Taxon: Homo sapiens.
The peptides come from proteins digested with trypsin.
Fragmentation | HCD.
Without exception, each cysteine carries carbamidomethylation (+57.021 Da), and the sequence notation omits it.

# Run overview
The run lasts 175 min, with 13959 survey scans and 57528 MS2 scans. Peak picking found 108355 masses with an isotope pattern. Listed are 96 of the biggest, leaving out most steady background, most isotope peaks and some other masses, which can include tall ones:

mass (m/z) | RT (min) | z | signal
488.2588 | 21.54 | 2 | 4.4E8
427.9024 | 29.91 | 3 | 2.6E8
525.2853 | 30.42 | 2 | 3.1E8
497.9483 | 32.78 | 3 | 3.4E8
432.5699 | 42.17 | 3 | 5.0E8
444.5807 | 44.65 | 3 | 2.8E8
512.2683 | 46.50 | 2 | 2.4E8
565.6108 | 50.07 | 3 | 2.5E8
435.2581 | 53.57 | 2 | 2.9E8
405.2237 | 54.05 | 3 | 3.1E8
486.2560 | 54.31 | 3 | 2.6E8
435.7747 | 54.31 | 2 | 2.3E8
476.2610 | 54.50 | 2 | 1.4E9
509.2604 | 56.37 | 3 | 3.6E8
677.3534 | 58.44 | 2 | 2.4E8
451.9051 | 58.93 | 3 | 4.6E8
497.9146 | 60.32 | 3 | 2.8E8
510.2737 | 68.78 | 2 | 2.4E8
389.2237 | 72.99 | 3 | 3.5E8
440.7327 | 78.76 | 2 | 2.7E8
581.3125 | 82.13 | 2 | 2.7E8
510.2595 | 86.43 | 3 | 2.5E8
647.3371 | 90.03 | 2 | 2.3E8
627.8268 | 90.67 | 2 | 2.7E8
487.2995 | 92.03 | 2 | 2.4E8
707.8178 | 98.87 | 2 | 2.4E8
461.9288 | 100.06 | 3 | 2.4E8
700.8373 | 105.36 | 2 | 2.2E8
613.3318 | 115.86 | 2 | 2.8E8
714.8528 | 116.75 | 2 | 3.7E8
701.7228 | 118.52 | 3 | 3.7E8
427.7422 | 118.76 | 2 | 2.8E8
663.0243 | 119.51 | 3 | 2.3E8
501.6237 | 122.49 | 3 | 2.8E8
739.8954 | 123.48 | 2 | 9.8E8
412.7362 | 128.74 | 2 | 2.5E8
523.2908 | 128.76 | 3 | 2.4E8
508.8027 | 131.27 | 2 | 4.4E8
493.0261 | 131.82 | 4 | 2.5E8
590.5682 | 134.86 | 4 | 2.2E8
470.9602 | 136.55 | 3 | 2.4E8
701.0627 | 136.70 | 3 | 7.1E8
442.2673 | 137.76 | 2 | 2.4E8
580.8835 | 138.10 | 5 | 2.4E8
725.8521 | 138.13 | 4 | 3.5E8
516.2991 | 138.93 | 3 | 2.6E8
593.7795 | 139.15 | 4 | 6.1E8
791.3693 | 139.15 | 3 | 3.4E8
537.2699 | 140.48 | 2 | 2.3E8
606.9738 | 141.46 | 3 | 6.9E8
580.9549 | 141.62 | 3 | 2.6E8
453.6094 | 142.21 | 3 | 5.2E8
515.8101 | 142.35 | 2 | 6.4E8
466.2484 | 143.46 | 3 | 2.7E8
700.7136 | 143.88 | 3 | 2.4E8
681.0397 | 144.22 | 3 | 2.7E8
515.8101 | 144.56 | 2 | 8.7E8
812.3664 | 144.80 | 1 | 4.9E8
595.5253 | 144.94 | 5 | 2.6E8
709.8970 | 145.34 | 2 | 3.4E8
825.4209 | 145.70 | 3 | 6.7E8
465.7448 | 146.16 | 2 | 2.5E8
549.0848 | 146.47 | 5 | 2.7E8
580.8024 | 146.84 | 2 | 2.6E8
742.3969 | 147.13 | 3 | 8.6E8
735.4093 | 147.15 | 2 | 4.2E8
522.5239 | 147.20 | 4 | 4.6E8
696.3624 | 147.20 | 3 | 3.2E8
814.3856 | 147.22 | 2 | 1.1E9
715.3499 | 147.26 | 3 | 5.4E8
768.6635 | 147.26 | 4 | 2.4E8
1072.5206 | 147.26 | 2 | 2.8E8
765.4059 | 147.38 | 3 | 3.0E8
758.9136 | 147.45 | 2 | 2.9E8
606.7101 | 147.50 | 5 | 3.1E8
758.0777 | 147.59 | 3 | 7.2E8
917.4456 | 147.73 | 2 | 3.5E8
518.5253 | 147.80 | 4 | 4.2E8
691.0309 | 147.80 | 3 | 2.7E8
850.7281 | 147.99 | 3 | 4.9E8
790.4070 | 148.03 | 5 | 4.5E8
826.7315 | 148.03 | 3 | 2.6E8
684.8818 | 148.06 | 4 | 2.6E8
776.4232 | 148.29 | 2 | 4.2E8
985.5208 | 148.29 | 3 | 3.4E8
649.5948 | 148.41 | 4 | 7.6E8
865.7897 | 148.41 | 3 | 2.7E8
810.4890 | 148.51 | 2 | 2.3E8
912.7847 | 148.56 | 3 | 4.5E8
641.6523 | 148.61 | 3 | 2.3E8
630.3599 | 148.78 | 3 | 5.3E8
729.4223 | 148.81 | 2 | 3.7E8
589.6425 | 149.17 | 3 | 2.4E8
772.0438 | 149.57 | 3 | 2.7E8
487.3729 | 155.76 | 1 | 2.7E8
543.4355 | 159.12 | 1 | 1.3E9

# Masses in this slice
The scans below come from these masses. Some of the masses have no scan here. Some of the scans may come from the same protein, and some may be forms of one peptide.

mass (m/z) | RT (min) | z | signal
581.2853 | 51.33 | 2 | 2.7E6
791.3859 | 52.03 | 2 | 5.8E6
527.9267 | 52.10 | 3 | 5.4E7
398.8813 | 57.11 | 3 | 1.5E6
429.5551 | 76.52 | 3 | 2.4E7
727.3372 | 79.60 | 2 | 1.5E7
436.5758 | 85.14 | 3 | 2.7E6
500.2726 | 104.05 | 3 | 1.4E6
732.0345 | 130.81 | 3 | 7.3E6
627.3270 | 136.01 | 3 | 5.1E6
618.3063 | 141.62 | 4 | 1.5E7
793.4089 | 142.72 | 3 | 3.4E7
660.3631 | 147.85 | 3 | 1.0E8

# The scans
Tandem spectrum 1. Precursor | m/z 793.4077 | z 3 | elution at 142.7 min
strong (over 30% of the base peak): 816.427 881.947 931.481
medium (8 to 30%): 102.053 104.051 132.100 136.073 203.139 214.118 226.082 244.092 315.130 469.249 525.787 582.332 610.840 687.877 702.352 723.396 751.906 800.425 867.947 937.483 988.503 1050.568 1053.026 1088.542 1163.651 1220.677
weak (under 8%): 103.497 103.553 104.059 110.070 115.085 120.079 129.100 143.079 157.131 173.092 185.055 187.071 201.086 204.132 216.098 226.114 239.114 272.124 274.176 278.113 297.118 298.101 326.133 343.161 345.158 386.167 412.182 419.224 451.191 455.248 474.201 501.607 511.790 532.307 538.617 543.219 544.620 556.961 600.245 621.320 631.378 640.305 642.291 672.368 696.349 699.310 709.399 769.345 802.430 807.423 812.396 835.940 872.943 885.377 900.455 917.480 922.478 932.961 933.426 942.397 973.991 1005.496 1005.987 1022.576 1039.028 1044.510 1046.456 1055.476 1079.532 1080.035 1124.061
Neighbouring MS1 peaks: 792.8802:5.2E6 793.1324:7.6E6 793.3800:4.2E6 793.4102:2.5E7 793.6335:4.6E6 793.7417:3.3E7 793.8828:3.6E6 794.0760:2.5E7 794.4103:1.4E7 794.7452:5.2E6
Top candidate: STDRVLGAHILGPGAGEMVNEAAL
Probability: 99%
Assignments:
- 102.053: imm(E)
- 104.051: imm(M)
- 110.070: imm(H)
- 132.100: y1
- 173.092: int EA-CO
- 187.071: int GE
- 201.086: int EA
- 203.139: y2
- 214.118: int VN
- 216.098: int NE-CO
- 226.082: int NE-H2O
- 244.092: int NE
- 272.124: int EAA
- 274.176: y3
- 297.118: int NEA-H2O
- 315.130: int NEA
- 343.161: int VNE
- 345.158: int MVN
- 386.167: int NEAA
- 412.182: int PGAGE
- 469.249: b9++
- 474.201: int EMVN
- 525.787: b10++
- 543.219: int PGAGEM
- 582.332: b11++
- 610.840: b12++
- 672.368: b6
- 687.877: b14++
- 723.396: b15++
- 751.906: b16++
- 800.425: b8
- 807.423: b17-H2O++
- 816.427: b17++
- 872.943: b18-H2O++
- 881.947: b18++
- 922.478: b19-H2O++
- 931.481: b19++
- 933.426: y9
- 937.483: b9
- 988.503: b20++
- 1022.576: a10
- 1044.510: b21-NH3++
- 1050.568: b10
- 1053.026: b21++
- 1079.532: b22-H2O++
- 1080.035: b22-NH3++
- 1088.542: b22++
- 1124.061: b23++
- 1163.651: b11
- 1220.677: b12

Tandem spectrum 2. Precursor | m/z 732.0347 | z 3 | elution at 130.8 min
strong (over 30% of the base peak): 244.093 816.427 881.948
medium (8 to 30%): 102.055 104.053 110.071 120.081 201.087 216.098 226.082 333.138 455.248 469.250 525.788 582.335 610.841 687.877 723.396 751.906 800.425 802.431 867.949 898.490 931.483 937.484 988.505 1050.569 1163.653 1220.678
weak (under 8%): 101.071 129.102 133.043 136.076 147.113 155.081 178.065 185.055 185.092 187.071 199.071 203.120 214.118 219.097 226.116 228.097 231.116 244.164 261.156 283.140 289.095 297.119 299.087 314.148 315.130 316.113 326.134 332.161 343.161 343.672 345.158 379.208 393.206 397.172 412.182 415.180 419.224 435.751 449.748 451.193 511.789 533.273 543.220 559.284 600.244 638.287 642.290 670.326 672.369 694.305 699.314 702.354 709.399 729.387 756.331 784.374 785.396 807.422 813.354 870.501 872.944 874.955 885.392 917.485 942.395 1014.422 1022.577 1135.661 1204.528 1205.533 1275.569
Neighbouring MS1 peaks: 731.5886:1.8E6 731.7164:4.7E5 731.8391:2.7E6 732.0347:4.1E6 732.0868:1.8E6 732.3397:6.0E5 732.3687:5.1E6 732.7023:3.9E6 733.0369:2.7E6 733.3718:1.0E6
Against scan 1, this peptide measures about 184.12 Da lighter. The peaks in common include that scan's b12++, b14++, b15++, b16++, b17++, b18++, b19++ and b20++.
Top candidate: STDRVLGAHILGPGAGEMVNEA
Probability: 99%
Assignments:
- 102.055: imm(E)
- 104.053: imm(M)
- 110.071: imm(H)
- 155.081: int GP
- 187.071: int GE
- 201.087: y2-H2O
- 203.120: int MV-CO
- 214.118: int VN
- 216.098: int NE-CO
- 219.097: y2
- 226.082: int NE-H2O
- 231.116: int MV
- 244.093: int NE
- 283.140: int GPGA
- 315.130: y3-H2O
- 316.113: y3-NH3
- 333.138: y3
- 343.161: int VNE
- 345.158: int MVN
- 379.208: int LGAH
- 412.182: int PGAGE
- 415.180: y4-NH3
- 469.250: b9++
- 525.788: b10++
- 543.220: int PGAGEM
- 559.284: b5
- 582.335: b11++
- 610.841: b12++
- 672.369: b6
- 687.877: b14++
- 723.396: b15++
- 729.387: b7
- 751.906: b16++
- 800.425: b8
- 807.422: b17-H2O++
- 816.427: b17++
- 867.949: y18++
- 872.944: b18-H2O++
- 881.948: b18++
- 931.483: b19++
- 937.484: b9
- 988.505: b20++
- 1014.422: y11-NH3
- 1022.577: a10
- 1050.569: b10
- 1135.661: a11
- 1163.653: b11
- 1220.678: b12

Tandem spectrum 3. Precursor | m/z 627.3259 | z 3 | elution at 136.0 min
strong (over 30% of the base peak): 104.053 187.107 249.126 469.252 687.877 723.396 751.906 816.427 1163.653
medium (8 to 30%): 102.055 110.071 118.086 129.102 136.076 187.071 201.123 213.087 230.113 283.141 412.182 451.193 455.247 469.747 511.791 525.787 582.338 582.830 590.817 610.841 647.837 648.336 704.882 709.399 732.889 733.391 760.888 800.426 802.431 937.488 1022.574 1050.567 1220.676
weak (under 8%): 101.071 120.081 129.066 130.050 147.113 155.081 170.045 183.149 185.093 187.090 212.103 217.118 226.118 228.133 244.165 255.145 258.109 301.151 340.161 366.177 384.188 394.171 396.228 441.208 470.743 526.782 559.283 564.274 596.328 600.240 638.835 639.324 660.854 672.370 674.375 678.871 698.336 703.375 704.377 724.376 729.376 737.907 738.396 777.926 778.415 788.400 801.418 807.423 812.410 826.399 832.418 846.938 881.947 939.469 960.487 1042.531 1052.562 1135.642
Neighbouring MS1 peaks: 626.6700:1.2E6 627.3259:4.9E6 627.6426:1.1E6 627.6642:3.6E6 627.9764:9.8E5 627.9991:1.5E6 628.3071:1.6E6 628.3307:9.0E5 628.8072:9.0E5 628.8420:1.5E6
Compared with scan 2, the neutral mass is about 314.13 Da lighter. The peaks in common include that scan's b11, b12, b12++, b14++, b15++, b16++, b17++ and b18++.
Top candidate: STDRVLGAHILGPGAGEMV
Probability: 99%
Assignments:
- 101.071: int GA-CO
- 102.055: imm(E)
- 104.053: imm(M)
- 110.071: imm(H)
- 118.086: y1
- 129.066: int GA
- 155.081: int GP
- 187.071: int GE
- 212.103: int GPG
- 226.118: int PGA
- 249.126: y2
- 258.109: int AGE
- 283.141: int GPGA
- 412.182: int PGAGE
- 525.787: b10++
- 559.283: b5
- 610.841: b12++
- 672.370: b6
- 678.871: b14-H2O++
- 687.877: b14++
- 723.396: b15++
- 751.906: b16++
- 800.426: b8
- 807.423: b17-H2O++
- 816.427: b17++
- 881.947: b18++
- 937.488: b9
- 1022.574: a10
- 1050.567: b10
- 1163.653: b11
- 1220.676: b12

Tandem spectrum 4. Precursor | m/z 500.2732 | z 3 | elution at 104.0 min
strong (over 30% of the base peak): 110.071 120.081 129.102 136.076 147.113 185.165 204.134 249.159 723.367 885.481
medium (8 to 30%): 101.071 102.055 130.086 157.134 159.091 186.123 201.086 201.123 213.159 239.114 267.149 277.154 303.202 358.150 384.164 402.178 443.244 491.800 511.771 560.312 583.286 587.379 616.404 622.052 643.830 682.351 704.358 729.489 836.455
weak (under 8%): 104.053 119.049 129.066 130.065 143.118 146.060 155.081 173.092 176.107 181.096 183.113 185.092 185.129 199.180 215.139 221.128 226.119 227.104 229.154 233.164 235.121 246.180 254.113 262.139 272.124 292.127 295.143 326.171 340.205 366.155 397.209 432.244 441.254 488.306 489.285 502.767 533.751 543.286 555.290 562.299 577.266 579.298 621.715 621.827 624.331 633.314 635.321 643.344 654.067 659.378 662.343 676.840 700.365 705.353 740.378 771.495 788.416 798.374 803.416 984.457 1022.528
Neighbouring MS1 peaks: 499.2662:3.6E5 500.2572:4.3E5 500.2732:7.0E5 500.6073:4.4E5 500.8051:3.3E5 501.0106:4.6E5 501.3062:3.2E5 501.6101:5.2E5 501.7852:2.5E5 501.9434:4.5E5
Top candidate: VIYTHPEVAWVGK
Probability: 99%
Assignments:
- 102.055: imm(E)
- 110.071: imm(H)
- 129.102: y1-H2O
- 130.086: y1-NH3
- 136.076: imm(Y)
- 147.113: y1
- 159.091: imm(W)
- 185.165: a2
- 186.123: y2-H2O
- 204.134: y2
- 213.159: b2
- 227.104: int PE
- 239.114: int TH
- 249.159: int IY-CO
- 277.154: int IY
- 303.202: y3
- 326.171: int PEV
- 384.164: int YTH-H2O
- 397.209: int PEVA
- 402.178: int YTH
- 443.244: y8++
- 489.285: y4
- 502.767: y9-H2O++
- 511.771: y9++
- 543.286: y5-NH3
- 560.312: y5
- 562.299: y10++
- 583.286: int PEVAW
- 635.321: y11-NH3++
- 643.830: y11++
- 659.378: y6
- 682.351: int PEVAWV
- 700.365: y12++
- 788.416: y7
- 885.481: y8
- 1022.528: y9

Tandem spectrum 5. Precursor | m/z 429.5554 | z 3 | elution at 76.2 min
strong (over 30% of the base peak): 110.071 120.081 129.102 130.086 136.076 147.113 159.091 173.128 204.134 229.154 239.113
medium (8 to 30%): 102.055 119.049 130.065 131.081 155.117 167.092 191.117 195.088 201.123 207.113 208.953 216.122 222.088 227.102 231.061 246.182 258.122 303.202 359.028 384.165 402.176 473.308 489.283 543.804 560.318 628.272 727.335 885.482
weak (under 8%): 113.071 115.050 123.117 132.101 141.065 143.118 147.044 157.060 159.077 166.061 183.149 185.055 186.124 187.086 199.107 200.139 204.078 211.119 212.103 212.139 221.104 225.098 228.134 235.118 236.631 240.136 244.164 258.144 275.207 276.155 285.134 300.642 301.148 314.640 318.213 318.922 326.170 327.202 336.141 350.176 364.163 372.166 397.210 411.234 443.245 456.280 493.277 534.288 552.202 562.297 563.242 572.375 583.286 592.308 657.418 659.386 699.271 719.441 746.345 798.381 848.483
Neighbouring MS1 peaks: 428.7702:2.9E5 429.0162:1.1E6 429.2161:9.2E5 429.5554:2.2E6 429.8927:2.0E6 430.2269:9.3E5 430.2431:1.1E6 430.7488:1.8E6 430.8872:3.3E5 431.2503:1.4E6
Relative to scan 4, this peptide measures about 212.15 Da lighter. The peaks in common include that scan's y2, y3, y4, y5, y6, y8, y8++ and y10++.
Top candidate: YTHPEVAWVGK
Probability: 99%
Assignments:
- 102.055: imm(E)
- 110.071: imm(H)
- 129.102: y1-H2O
- 130.086: y1-NH3
- 136.076: imm(Y)
- 147.113: y1
- 159.091: imm(W)
- 186.124: y2-H2O
- 204.134: y2
- 236.631: y4-NH3++
- 303.202: y3
- 314.640: b5++
- 326.170: int PEV
- 364.163: int HPE
- 384.165: b3-H2O
- 397.210: int PEVA
- 402.176: b3
- 443.245: y8++
- 489.283: y4
- 560.318: y5
- 562.297: y10++
- 583.286: int PEVAW
- 628.272: b5
- 659.386: y6
- 727.335: b6
- 798.381: b7
- 885.482: y8

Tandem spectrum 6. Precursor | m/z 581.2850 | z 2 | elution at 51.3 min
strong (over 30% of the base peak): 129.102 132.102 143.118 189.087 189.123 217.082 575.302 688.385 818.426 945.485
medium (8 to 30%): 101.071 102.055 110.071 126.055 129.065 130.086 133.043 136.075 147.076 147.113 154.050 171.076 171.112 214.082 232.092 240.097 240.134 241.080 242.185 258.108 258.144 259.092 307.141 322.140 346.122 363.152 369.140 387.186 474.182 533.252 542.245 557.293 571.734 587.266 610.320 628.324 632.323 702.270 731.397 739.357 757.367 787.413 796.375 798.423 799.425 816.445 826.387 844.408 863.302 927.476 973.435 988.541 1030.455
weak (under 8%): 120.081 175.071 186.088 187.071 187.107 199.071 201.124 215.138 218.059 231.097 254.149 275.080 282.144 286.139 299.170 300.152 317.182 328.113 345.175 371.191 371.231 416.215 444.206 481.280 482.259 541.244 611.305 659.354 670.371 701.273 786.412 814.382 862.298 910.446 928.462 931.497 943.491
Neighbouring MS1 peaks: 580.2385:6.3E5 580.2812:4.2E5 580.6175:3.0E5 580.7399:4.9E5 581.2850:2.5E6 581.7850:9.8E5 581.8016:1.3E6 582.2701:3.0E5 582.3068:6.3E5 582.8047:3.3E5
Top candidate: SEEQLKEEGI
Probability: 99%
Assignments:
- 101.071: imm(Q)
- 102.055: imm(E)
- 132.102: y1
- 171.112: y2-H2O
- 187.071: int EG
- 189.087: a2
- 189.123: y2
- 199.071: b2-H2O
- 217.082: b2
- 231.097: int EE-CO
- 240.097: int EQ-H2O
- 240.134: int KE-H2O
- 241.080: int EE-H2O
- 242.185: int LK
- 258.108: int EQ
- 258.144: int KE
- 259.092: int EE
- 300.152: y3-H2O
- 328.113: b3-H2O
- 346.122: b3
- 371.191: int EQL
- 371.231: int LKE
- 387.186: int KEE
- 444.206: int KEEG
- 474.182: b4
- 557.293: y5-H2O
- 575.302: y5
- 587.266: b5
- 670.371: y6-H2O
- 688.385: y6
- 799.425: y7-NH3
- 816.445: y7
- 826.387: b7-H2O
- 844.408: b7
- 927.476: y8-H2O
- 928.462: y8-NH3
- 945.485: y8
- 973.435: b8
- 1030.455: b9

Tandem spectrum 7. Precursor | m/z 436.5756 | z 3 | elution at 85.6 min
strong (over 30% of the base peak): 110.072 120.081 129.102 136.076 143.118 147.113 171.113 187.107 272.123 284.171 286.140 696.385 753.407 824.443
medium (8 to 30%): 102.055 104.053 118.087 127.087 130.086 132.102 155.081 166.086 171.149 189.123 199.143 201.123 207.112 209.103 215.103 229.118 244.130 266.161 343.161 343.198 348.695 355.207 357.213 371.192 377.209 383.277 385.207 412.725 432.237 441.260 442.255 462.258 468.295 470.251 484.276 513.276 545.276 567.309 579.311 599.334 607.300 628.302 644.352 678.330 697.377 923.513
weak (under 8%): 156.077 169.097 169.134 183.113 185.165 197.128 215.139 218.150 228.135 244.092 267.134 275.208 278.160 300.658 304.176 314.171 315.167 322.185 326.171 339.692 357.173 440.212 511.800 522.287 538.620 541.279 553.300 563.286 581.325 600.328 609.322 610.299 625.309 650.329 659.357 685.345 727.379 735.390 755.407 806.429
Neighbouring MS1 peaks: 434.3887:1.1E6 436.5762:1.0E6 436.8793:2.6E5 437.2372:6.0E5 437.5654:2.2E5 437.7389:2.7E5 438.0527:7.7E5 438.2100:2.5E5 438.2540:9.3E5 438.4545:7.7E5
Top candidate: IGDVVAGPMLAHK
Probability: 99%
Assignments:
- 104.053: imm(M)
- 110.072: imm(H)
- 127.087: int GP-CO
- 129.102: y1-H2O
- 130.086: y1-NH3
- 143.118: a2
- 147.113: y1
- 155.081: int GP
- 171.113: b2
- 171.149: int VV-CO
- 187.107: int DV-CO
- 199.143: int VV
- 209.103: int AH
- 215.103: int DV
- 228.135: int VAG
- 266.161: y2-H2O
- 272.123: int GDV
- 284.171: y2
- 286.140: b3
- 314.171: int DVV
- 322.185: int LAH
- 348.695: y6++
- 355.207: y3
- 357.213: a4
- 371.192: int GDVV
- 377.209: y7++
- 385.207: b4
- 412.725: y8++
- 462.258: y9++
- 468.295: y4
- 484.276: b5
- 599.334: y5
- 696.385: y6
- 753.407: y7
- 824.443: y8
- 923.513: y9

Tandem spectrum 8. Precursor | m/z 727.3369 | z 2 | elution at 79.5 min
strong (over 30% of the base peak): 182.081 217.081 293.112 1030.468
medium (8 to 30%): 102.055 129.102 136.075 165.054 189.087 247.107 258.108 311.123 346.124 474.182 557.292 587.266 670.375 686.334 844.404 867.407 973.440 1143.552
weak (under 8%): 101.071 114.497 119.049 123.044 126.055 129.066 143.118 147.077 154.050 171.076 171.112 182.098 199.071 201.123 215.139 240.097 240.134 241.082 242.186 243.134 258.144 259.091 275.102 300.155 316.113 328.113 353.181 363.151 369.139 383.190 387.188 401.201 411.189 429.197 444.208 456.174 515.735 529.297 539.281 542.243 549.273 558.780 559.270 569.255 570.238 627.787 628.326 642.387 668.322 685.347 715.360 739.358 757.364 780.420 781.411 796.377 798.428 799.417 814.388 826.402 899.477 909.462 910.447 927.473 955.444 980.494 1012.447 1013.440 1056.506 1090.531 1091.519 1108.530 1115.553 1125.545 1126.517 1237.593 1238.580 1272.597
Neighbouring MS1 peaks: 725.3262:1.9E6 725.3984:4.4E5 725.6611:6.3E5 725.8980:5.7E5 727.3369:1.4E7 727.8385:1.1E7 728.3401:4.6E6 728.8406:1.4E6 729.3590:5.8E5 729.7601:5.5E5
Compared with scan 6, the neutral mass is about 292.10 Da heavier. Shared peaks include that scan's b2, b3, b4, b5, b7, b8 and b9. Shifted by that mass: that scan's y5 to 867.407 (y7 here), y6 to 980.494 (y8 here), y8 to 1237.593 (y10 here).
Top candidate: SEEQLKEEGIEY
Probability: 99%
Assignments:
- 101.071: imm(Q)
- 102.055: imm(E)
- 136.075: imm(Y)
- 143.118: int GI-CO
- 171.112: int GI
- 182.081: y1
- 189.087: a2
- 199.071: b2-H2O
- 215.139: int IE-CO
- 217.081: b2
- 240.097: int EQ-H2O
- 240.134: int KE-H2O
- 241.082: int EE-H2O
- 242.186: int LK
- 243.134: int IE
- 258.108: int EQ
- 258.144: int KE
- 259.091: int EE
- 293.112: y2-H2O
- 300.155: int EGI
- 311.123: y2
- 316.113: int EEG
- 328.113: b3-H2O
- 346.124: b3
- 387.188: int KEE
- 429.197: int EEGI
- 444.208: int KEEG
- 456.174: b4-H2O
- 474.182: b4
- 515.735: b9++
- 559.270: a5
- 569.255: b5-H2O
- 570.238: b5-NH3
- 587.266: b5
- 715.360: b6
- 844.404: b7
- 867.407: y7
- 955.444: b8-H2O
- 973.440: b8
- 980.494: y8
- 1013.440: b9-NH3
- 1030.468: b9
- 1090.531: y9-H2O
- 1091.519: y9-NH3
- 1115.553: a10
- 1125.545: b10-H2O
- 1126.517: b10-NH3
- 1143.552: b10
- 1237.593: y10
- 1272.597: b11

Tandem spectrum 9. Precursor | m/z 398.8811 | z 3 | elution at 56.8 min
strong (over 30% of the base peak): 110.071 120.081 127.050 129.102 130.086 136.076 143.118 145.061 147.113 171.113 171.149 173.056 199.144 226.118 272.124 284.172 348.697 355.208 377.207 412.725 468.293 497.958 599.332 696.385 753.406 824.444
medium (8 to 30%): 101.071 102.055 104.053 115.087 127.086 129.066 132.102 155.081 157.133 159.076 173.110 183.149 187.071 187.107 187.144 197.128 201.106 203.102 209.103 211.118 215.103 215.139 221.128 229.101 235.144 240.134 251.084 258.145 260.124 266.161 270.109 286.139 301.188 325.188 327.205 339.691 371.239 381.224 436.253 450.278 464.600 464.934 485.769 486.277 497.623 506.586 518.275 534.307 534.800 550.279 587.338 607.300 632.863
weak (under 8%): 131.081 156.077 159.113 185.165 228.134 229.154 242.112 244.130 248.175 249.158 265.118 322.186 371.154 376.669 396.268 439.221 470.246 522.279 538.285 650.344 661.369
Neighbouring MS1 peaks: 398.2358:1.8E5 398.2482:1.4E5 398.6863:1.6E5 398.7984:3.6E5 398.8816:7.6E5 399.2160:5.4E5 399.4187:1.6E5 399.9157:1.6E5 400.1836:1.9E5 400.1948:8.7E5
Relative to scan 7, the neutral mass is about 113.08 Da lighter. Shared peaks include scan 7's y4, y5, y6, y6++, y7, y7++, y8 and y8++. Moved by the same mass: that scan's b3 to 173.056 (b2 here), b4 to 272.124 (b3 here).
Top candidate: GDVVAGPMLAHK
Probability: 99%
Assignments:
- 104.053: imm(M)
- 110.071: imm(H)
- 129.102: y1-H2O
- 130.086: y1-NH3
- 145.061: a2
- 147.113: y1
- 173.056: b2
- 226.118: int AGP
- 228.134: int VAG
- 244.130: a3
- 266.161: y2-H2O
- 272.124: b3
- 284.172: y2
- 322.186: int LAH
- 325.188: int VAGP
- 327.205: int VVAG
- 348.697: y6++
- 355.208: y3
- 377.207: y7++
- 412.725: y8++
- 450.278: y4-H2O
- 468.293: y4
- 550.279: int PMLAH
- 599.332: y5
- 696.385: y6
- 753.406: y7
- 824.444: y8

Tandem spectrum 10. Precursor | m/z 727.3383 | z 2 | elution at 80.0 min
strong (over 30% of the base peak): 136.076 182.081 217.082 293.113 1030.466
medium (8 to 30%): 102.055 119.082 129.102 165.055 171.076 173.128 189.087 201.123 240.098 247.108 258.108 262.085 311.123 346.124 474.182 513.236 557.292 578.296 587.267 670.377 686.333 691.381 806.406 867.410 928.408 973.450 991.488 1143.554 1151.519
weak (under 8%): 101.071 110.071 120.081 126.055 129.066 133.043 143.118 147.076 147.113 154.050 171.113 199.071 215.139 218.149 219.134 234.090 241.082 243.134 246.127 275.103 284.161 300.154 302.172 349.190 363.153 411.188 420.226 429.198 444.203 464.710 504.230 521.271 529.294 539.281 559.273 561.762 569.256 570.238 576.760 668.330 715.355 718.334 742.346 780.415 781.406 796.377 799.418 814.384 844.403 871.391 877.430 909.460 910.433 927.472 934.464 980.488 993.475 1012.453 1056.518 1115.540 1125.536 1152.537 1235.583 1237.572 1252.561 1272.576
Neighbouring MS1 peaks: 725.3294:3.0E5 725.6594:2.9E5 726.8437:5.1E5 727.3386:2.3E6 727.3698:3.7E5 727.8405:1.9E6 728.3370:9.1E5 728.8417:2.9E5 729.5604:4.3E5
The same precursor as scan 8. Shared peaks include scan 8's b7, b8, b9, b10, y1, y2, y7 and y8.
Top candidate: SEEQLKEEGIEY
Probability: 99%
Assignments:
- 101.071: imm(Q)
- 102.055: imm(E)
- 136.076: imm(Y)
- 143.118: int GI-CO
- 171.113: int GI
- 182.081: y1
- 189.087: a2
- 199.071: b2-H2O
- 215.139: int IE-CO
- 217.082: b2
- 240.098: int EQ-H2O
- 243.134: int IE
- 258.108: int EQ
- 293.113: y2-H2O
- 300.154: int EGI
- 311.123: y2
- 346.124: b3
- 429.198: int EEGI
- 474.182: b4
- 559.273: a5
- 569.256: b5-H2O
- 570.238: b5-NH3
- 587.267: b5
- 715.355: b6
- 718.334: precursor-H2O++
- 844.403: b7
- 867.410: y7
- 973.450: b8
- 980.488: y8
- 1012.453: b9-H2O
- 1030.466: b9
- 1125.536: b10-H2O
- 1143.554: b10

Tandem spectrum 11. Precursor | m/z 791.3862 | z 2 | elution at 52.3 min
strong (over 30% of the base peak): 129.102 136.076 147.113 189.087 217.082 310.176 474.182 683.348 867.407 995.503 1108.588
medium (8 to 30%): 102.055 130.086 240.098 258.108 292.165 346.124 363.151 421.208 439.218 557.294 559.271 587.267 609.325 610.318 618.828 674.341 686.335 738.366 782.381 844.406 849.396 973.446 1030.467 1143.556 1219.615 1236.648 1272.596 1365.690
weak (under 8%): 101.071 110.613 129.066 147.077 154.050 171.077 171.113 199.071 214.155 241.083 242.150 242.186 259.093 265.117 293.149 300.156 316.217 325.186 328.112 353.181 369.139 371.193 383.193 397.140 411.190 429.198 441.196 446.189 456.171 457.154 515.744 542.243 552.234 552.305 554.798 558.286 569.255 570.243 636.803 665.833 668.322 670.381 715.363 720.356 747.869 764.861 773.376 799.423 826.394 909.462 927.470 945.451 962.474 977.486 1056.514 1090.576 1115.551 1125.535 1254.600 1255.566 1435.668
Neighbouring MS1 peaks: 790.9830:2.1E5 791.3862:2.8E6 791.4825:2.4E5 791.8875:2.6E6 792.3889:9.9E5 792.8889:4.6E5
Against scan 10, this peptide measures about 128.10 Da heavier. Shared peaks include that scan's b3, b4, b5, b6, b7, b8, b9 and b10. Shifted by that mass: scan 10's y1 to 310.176 (y2 here), y2 to 439.218 (y3 here), y7 to 995.503 (y8 here), y8 to 1108.588 (y9 here).
Top candidate: SEEQLKEEGIEYK
Probability: 99%
Assignments:
- 101.071: imm(Q)
- 102.055: imm(E)
- 129.102: y1-H2O
- 130.086: y1-NH3
- 136.076: imm(Y)
- 147.113: y1
- 171.113: int GI
- 189.087: a2
- 199.071: b2-H2O
- 214.155: int QL-CO
- 217.082: b2
- 240.098: int EQ-H2O
- 241.083: int EE-H2O
- 242.150: int QL
- 242.186: int LK
- 258.108: int EQ
- 259.093: int EE
- 292.165: y2-H2O
- 293.149: y2-NH3
- 300.156: int EGI
- 310.176: y2
- 328.112: b3-H2O
- 346.124: b3
- 353.181: int EQL-H2O
- 371.193: int EQL
- 421.208: y3-H2O
- 429.198: int EEGI
- 439.218: y3
- 446.189: a4
- 456.171: b4-H2O
- 457.154: b4-NH3
- 474.182: b4
- 552.305: y4
- 554.798: y9++
- 559.271: a5
- 569.255: b5-H2O
- 570.243: b5-NH3
- 587.267: b5
- 609.325: y5
- 610.318: y10-NH3++
- 618.828: y10++
- 636.803: b11++
- 674.341: y11-H2O++
- 683.348: y11++
- 715.363: b6
- 720.356: y6-H2O
- 738.366: y6
- 747.869: y12++
- 782.381: precursor-H2O++
- 826.394: b7-H2O
- 844.406: b7
- 849.396: y7-H2O
- 867.407: y7
- 945.451: a8
- 973.446: b8
- 977.486: y8-H2O
- 995.503: y8
- 1030.467: b9
- 1090.576: y9-H2O
- 1108.588: y9
- 1115.551: a10
- 1125.535: b10-H2O
- 1143.556: b10
- 1219.615: y10-NH3
- 1236.648: y10
- 1255.566: b11-NH3
- 1272.596: b11
- 1365.690: y11
- 1435.668: b12

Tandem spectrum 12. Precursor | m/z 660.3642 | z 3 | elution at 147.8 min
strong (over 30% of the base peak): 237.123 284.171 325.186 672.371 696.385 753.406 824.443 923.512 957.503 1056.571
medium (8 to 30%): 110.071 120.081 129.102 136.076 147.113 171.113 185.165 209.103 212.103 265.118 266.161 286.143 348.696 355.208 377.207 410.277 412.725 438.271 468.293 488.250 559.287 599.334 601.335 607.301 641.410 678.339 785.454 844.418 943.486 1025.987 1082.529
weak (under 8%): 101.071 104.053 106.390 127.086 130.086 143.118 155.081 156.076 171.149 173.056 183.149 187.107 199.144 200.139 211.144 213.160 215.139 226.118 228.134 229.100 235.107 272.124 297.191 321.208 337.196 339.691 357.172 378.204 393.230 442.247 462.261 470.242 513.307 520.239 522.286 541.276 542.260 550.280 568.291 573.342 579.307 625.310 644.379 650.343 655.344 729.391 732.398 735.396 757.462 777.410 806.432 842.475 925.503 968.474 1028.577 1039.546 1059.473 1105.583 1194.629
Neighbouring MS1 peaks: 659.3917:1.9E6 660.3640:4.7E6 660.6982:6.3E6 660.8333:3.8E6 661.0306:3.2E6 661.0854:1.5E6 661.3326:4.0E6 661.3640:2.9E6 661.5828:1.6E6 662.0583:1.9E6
Compared with scan 7, this peptide measures about 671.37 Da heavier. Recurring here: that scan's y6, y6++, y7, y7++, y8, y8++, y9 and y9++. Moved by the same mass: scan 7's b2 to 842.475 (b8 here), b3 to 957.503 (b9 here), b4 to 1056.571 (b10 here).
Top candidate: IPNIYAIGDVVAGPMLAHK
Probability: 90%
Not ruled out: PINIYAIGDVVAGPMLAHK 10%
Two adjacent residues could be the other way round.
Assignments (best match):
- 104.053: imm(M)
- 110.071: imm(H)
- 127.086: int GP-CO
- 129.102: y1-H2O
- 130.086: y1-NH3
- 136.076: imm(Y)
- 143.118: int IG-CO
- 147.113: y1
- 155.081: int GP
- 171.113: int IG
- 171.149: int VV-CO
- 173.056: int GD
- 183.149: a2
- 199.144: int VV
- 200.139: int NI-CO
- 209.103: int AH
- 211.144: b2
- 212.103: int PN
- 226.118: int AGP
- 228.134: int NI
- 229.100: int PM
- 235.107: int YA
- 266.161: y2-H2O
- 272.124: int GDV
- 284.171: y2
- 297.191: a3
- 325.186: b3
- 337.196: y3-H2O
- 348.696: y6++
- 355.208: y3
- 377.207: y7++
- 410.277: a4
- 412.725: y8++
- 438.271: b4
- 462.261: y9++
- 468.293: y4
- 488.250: int PNIY
- 550.280: int PMLAH
- 559.287: int PNIYA
- 573.342: a5
- 599.334: y5
- 601.335: b5
- 644.379: a6
- 655.344: b6-NH3
- 672.371: b6
- 696.385: y6
- 753.406: y7
- 757.462: a7
- 785.454: b7
- 824.443: y8
- 842.475: b8
- 923.512: y9
- 957.503: b9
- 1028.577: a10
- 1039.546: b10-NH3
- 1056.571: b10
- 1194.629: y12

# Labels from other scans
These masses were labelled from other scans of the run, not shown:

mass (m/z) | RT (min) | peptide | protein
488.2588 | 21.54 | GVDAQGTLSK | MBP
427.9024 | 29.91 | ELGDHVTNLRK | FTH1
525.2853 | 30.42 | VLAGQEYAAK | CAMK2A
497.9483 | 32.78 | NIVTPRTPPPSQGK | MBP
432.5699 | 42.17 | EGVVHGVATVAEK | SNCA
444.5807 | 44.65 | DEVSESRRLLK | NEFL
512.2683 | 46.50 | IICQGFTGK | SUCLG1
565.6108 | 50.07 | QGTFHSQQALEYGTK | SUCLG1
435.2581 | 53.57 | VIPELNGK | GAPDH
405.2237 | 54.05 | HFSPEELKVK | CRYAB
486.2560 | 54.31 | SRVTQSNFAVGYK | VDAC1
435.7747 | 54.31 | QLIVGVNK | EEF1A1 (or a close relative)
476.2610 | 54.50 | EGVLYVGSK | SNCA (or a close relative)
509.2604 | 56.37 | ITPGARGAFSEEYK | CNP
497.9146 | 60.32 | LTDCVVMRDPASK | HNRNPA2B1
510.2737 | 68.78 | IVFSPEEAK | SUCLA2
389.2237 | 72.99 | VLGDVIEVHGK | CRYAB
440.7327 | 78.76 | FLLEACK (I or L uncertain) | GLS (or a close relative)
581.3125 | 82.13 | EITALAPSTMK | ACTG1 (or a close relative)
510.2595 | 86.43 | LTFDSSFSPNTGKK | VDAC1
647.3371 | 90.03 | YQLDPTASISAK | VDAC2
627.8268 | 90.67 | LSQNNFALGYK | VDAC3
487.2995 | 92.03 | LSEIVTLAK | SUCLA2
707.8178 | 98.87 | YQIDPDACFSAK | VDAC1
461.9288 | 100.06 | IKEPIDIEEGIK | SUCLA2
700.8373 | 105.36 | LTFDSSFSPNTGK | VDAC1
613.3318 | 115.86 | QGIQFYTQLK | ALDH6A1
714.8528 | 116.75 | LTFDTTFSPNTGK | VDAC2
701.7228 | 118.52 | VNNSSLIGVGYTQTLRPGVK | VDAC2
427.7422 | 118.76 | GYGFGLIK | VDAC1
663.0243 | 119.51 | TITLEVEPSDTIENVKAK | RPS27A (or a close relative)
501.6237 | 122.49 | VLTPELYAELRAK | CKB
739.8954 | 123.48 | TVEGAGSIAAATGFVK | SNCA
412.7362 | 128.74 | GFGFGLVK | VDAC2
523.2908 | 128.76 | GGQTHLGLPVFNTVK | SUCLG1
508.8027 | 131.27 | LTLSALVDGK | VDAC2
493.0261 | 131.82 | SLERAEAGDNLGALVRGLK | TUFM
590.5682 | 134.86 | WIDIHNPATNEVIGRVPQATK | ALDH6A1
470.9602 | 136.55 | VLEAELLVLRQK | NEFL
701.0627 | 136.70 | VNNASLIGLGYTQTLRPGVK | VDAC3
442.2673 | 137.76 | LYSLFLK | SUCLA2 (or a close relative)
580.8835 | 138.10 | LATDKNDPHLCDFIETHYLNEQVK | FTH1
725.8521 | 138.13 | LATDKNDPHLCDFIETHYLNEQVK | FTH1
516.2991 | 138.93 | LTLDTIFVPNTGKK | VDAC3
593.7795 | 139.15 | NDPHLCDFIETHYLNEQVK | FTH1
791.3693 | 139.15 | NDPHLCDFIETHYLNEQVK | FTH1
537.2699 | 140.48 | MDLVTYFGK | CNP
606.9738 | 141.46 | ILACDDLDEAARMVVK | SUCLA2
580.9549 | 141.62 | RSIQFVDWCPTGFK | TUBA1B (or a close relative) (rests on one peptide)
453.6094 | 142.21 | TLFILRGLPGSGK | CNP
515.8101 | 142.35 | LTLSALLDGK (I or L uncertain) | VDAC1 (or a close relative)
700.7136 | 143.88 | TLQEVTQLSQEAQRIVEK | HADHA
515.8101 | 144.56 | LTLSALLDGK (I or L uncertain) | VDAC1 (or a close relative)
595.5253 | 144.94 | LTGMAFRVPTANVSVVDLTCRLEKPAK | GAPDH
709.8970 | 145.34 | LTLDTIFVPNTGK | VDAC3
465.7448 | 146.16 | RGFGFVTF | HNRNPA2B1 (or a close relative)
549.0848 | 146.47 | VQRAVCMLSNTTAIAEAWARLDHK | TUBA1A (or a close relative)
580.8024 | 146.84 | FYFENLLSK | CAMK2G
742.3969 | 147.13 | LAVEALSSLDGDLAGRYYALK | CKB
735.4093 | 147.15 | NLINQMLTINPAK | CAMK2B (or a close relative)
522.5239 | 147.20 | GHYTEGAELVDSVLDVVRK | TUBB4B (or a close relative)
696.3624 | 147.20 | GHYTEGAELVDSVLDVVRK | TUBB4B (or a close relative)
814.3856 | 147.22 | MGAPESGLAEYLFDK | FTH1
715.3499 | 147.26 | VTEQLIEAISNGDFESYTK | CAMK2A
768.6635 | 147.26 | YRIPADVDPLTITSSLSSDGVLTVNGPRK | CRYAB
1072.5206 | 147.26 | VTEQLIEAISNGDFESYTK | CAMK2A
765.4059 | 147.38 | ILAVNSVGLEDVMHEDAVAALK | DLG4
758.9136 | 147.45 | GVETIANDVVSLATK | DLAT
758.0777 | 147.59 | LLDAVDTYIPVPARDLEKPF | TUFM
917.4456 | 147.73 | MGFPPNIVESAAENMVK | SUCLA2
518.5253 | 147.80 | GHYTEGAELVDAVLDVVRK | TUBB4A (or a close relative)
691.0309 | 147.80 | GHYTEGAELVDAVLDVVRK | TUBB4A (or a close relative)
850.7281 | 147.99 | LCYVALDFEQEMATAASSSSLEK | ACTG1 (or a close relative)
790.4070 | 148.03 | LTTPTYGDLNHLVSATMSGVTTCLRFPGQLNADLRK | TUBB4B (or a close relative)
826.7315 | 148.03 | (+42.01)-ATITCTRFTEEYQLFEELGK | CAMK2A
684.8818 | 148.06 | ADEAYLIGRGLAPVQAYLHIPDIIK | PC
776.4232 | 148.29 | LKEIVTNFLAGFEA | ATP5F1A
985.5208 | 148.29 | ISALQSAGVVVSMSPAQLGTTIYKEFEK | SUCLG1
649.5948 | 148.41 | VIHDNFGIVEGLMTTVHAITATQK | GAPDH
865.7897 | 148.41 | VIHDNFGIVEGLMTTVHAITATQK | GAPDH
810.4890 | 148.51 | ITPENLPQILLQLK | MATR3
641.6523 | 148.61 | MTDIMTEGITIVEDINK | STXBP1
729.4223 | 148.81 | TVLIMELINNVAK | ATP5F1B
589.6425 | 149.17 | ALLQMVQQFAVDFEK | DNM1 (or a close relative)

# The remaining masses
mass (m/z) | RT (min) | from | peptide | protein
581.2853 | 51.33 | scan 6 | SEEQLKEEGI | DLD
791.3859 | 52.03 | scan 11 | SEEQLKEEGIEYK | DLD
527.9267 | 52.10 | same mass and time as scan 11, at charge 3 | SEEQLKEEGIEYK | DLD
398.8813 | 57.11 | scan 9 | GDVVAGPMLAHK | DLD
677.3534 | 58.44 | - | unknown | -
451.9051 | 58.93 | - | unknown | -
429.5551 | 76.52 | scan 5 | YTHPEVAWVGK | DLD
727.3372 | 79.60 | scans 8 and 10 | SEEQLKEEGIEY | DLD
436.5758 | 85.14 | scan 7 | IGDVVAGPMLAHK | DLD
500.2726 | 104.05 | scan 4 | VIYTHPEVAWVGK | DLD
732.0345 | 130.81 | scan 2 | STDRVLGAHILGPGAGEMVNEA | DLD
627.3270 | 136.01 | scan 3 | STDRVLGAHILGPGAGEMV | DLD
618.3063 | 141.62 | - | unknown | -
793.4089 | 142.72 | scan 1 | STDRVLGAHILGPGAGEMVNEAAL | DLD
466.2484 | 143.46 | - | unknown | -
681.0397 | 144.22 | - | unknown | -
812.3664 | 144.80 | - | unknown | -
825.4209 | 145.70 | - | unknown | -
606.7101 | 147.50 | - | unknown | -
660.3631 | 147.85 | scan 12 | IPNIYAIGDVVAGPMLAHK | DLD
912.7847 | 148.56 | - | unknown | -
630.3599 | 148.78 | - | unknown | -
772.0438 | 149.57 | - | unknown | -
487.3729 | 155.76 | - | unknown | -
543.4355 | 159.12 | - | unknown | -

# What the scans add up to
- Scans 1, 2, 3, 4, 5, 6, 7, 8, 9, 10, 11 and 12: 11 peptides of Dihydrolipoyl dehydrogenase, mitochondrial (DLD, P09622). These scans cover residues 347-365, 392-417 and 446-469 of its 509 residues.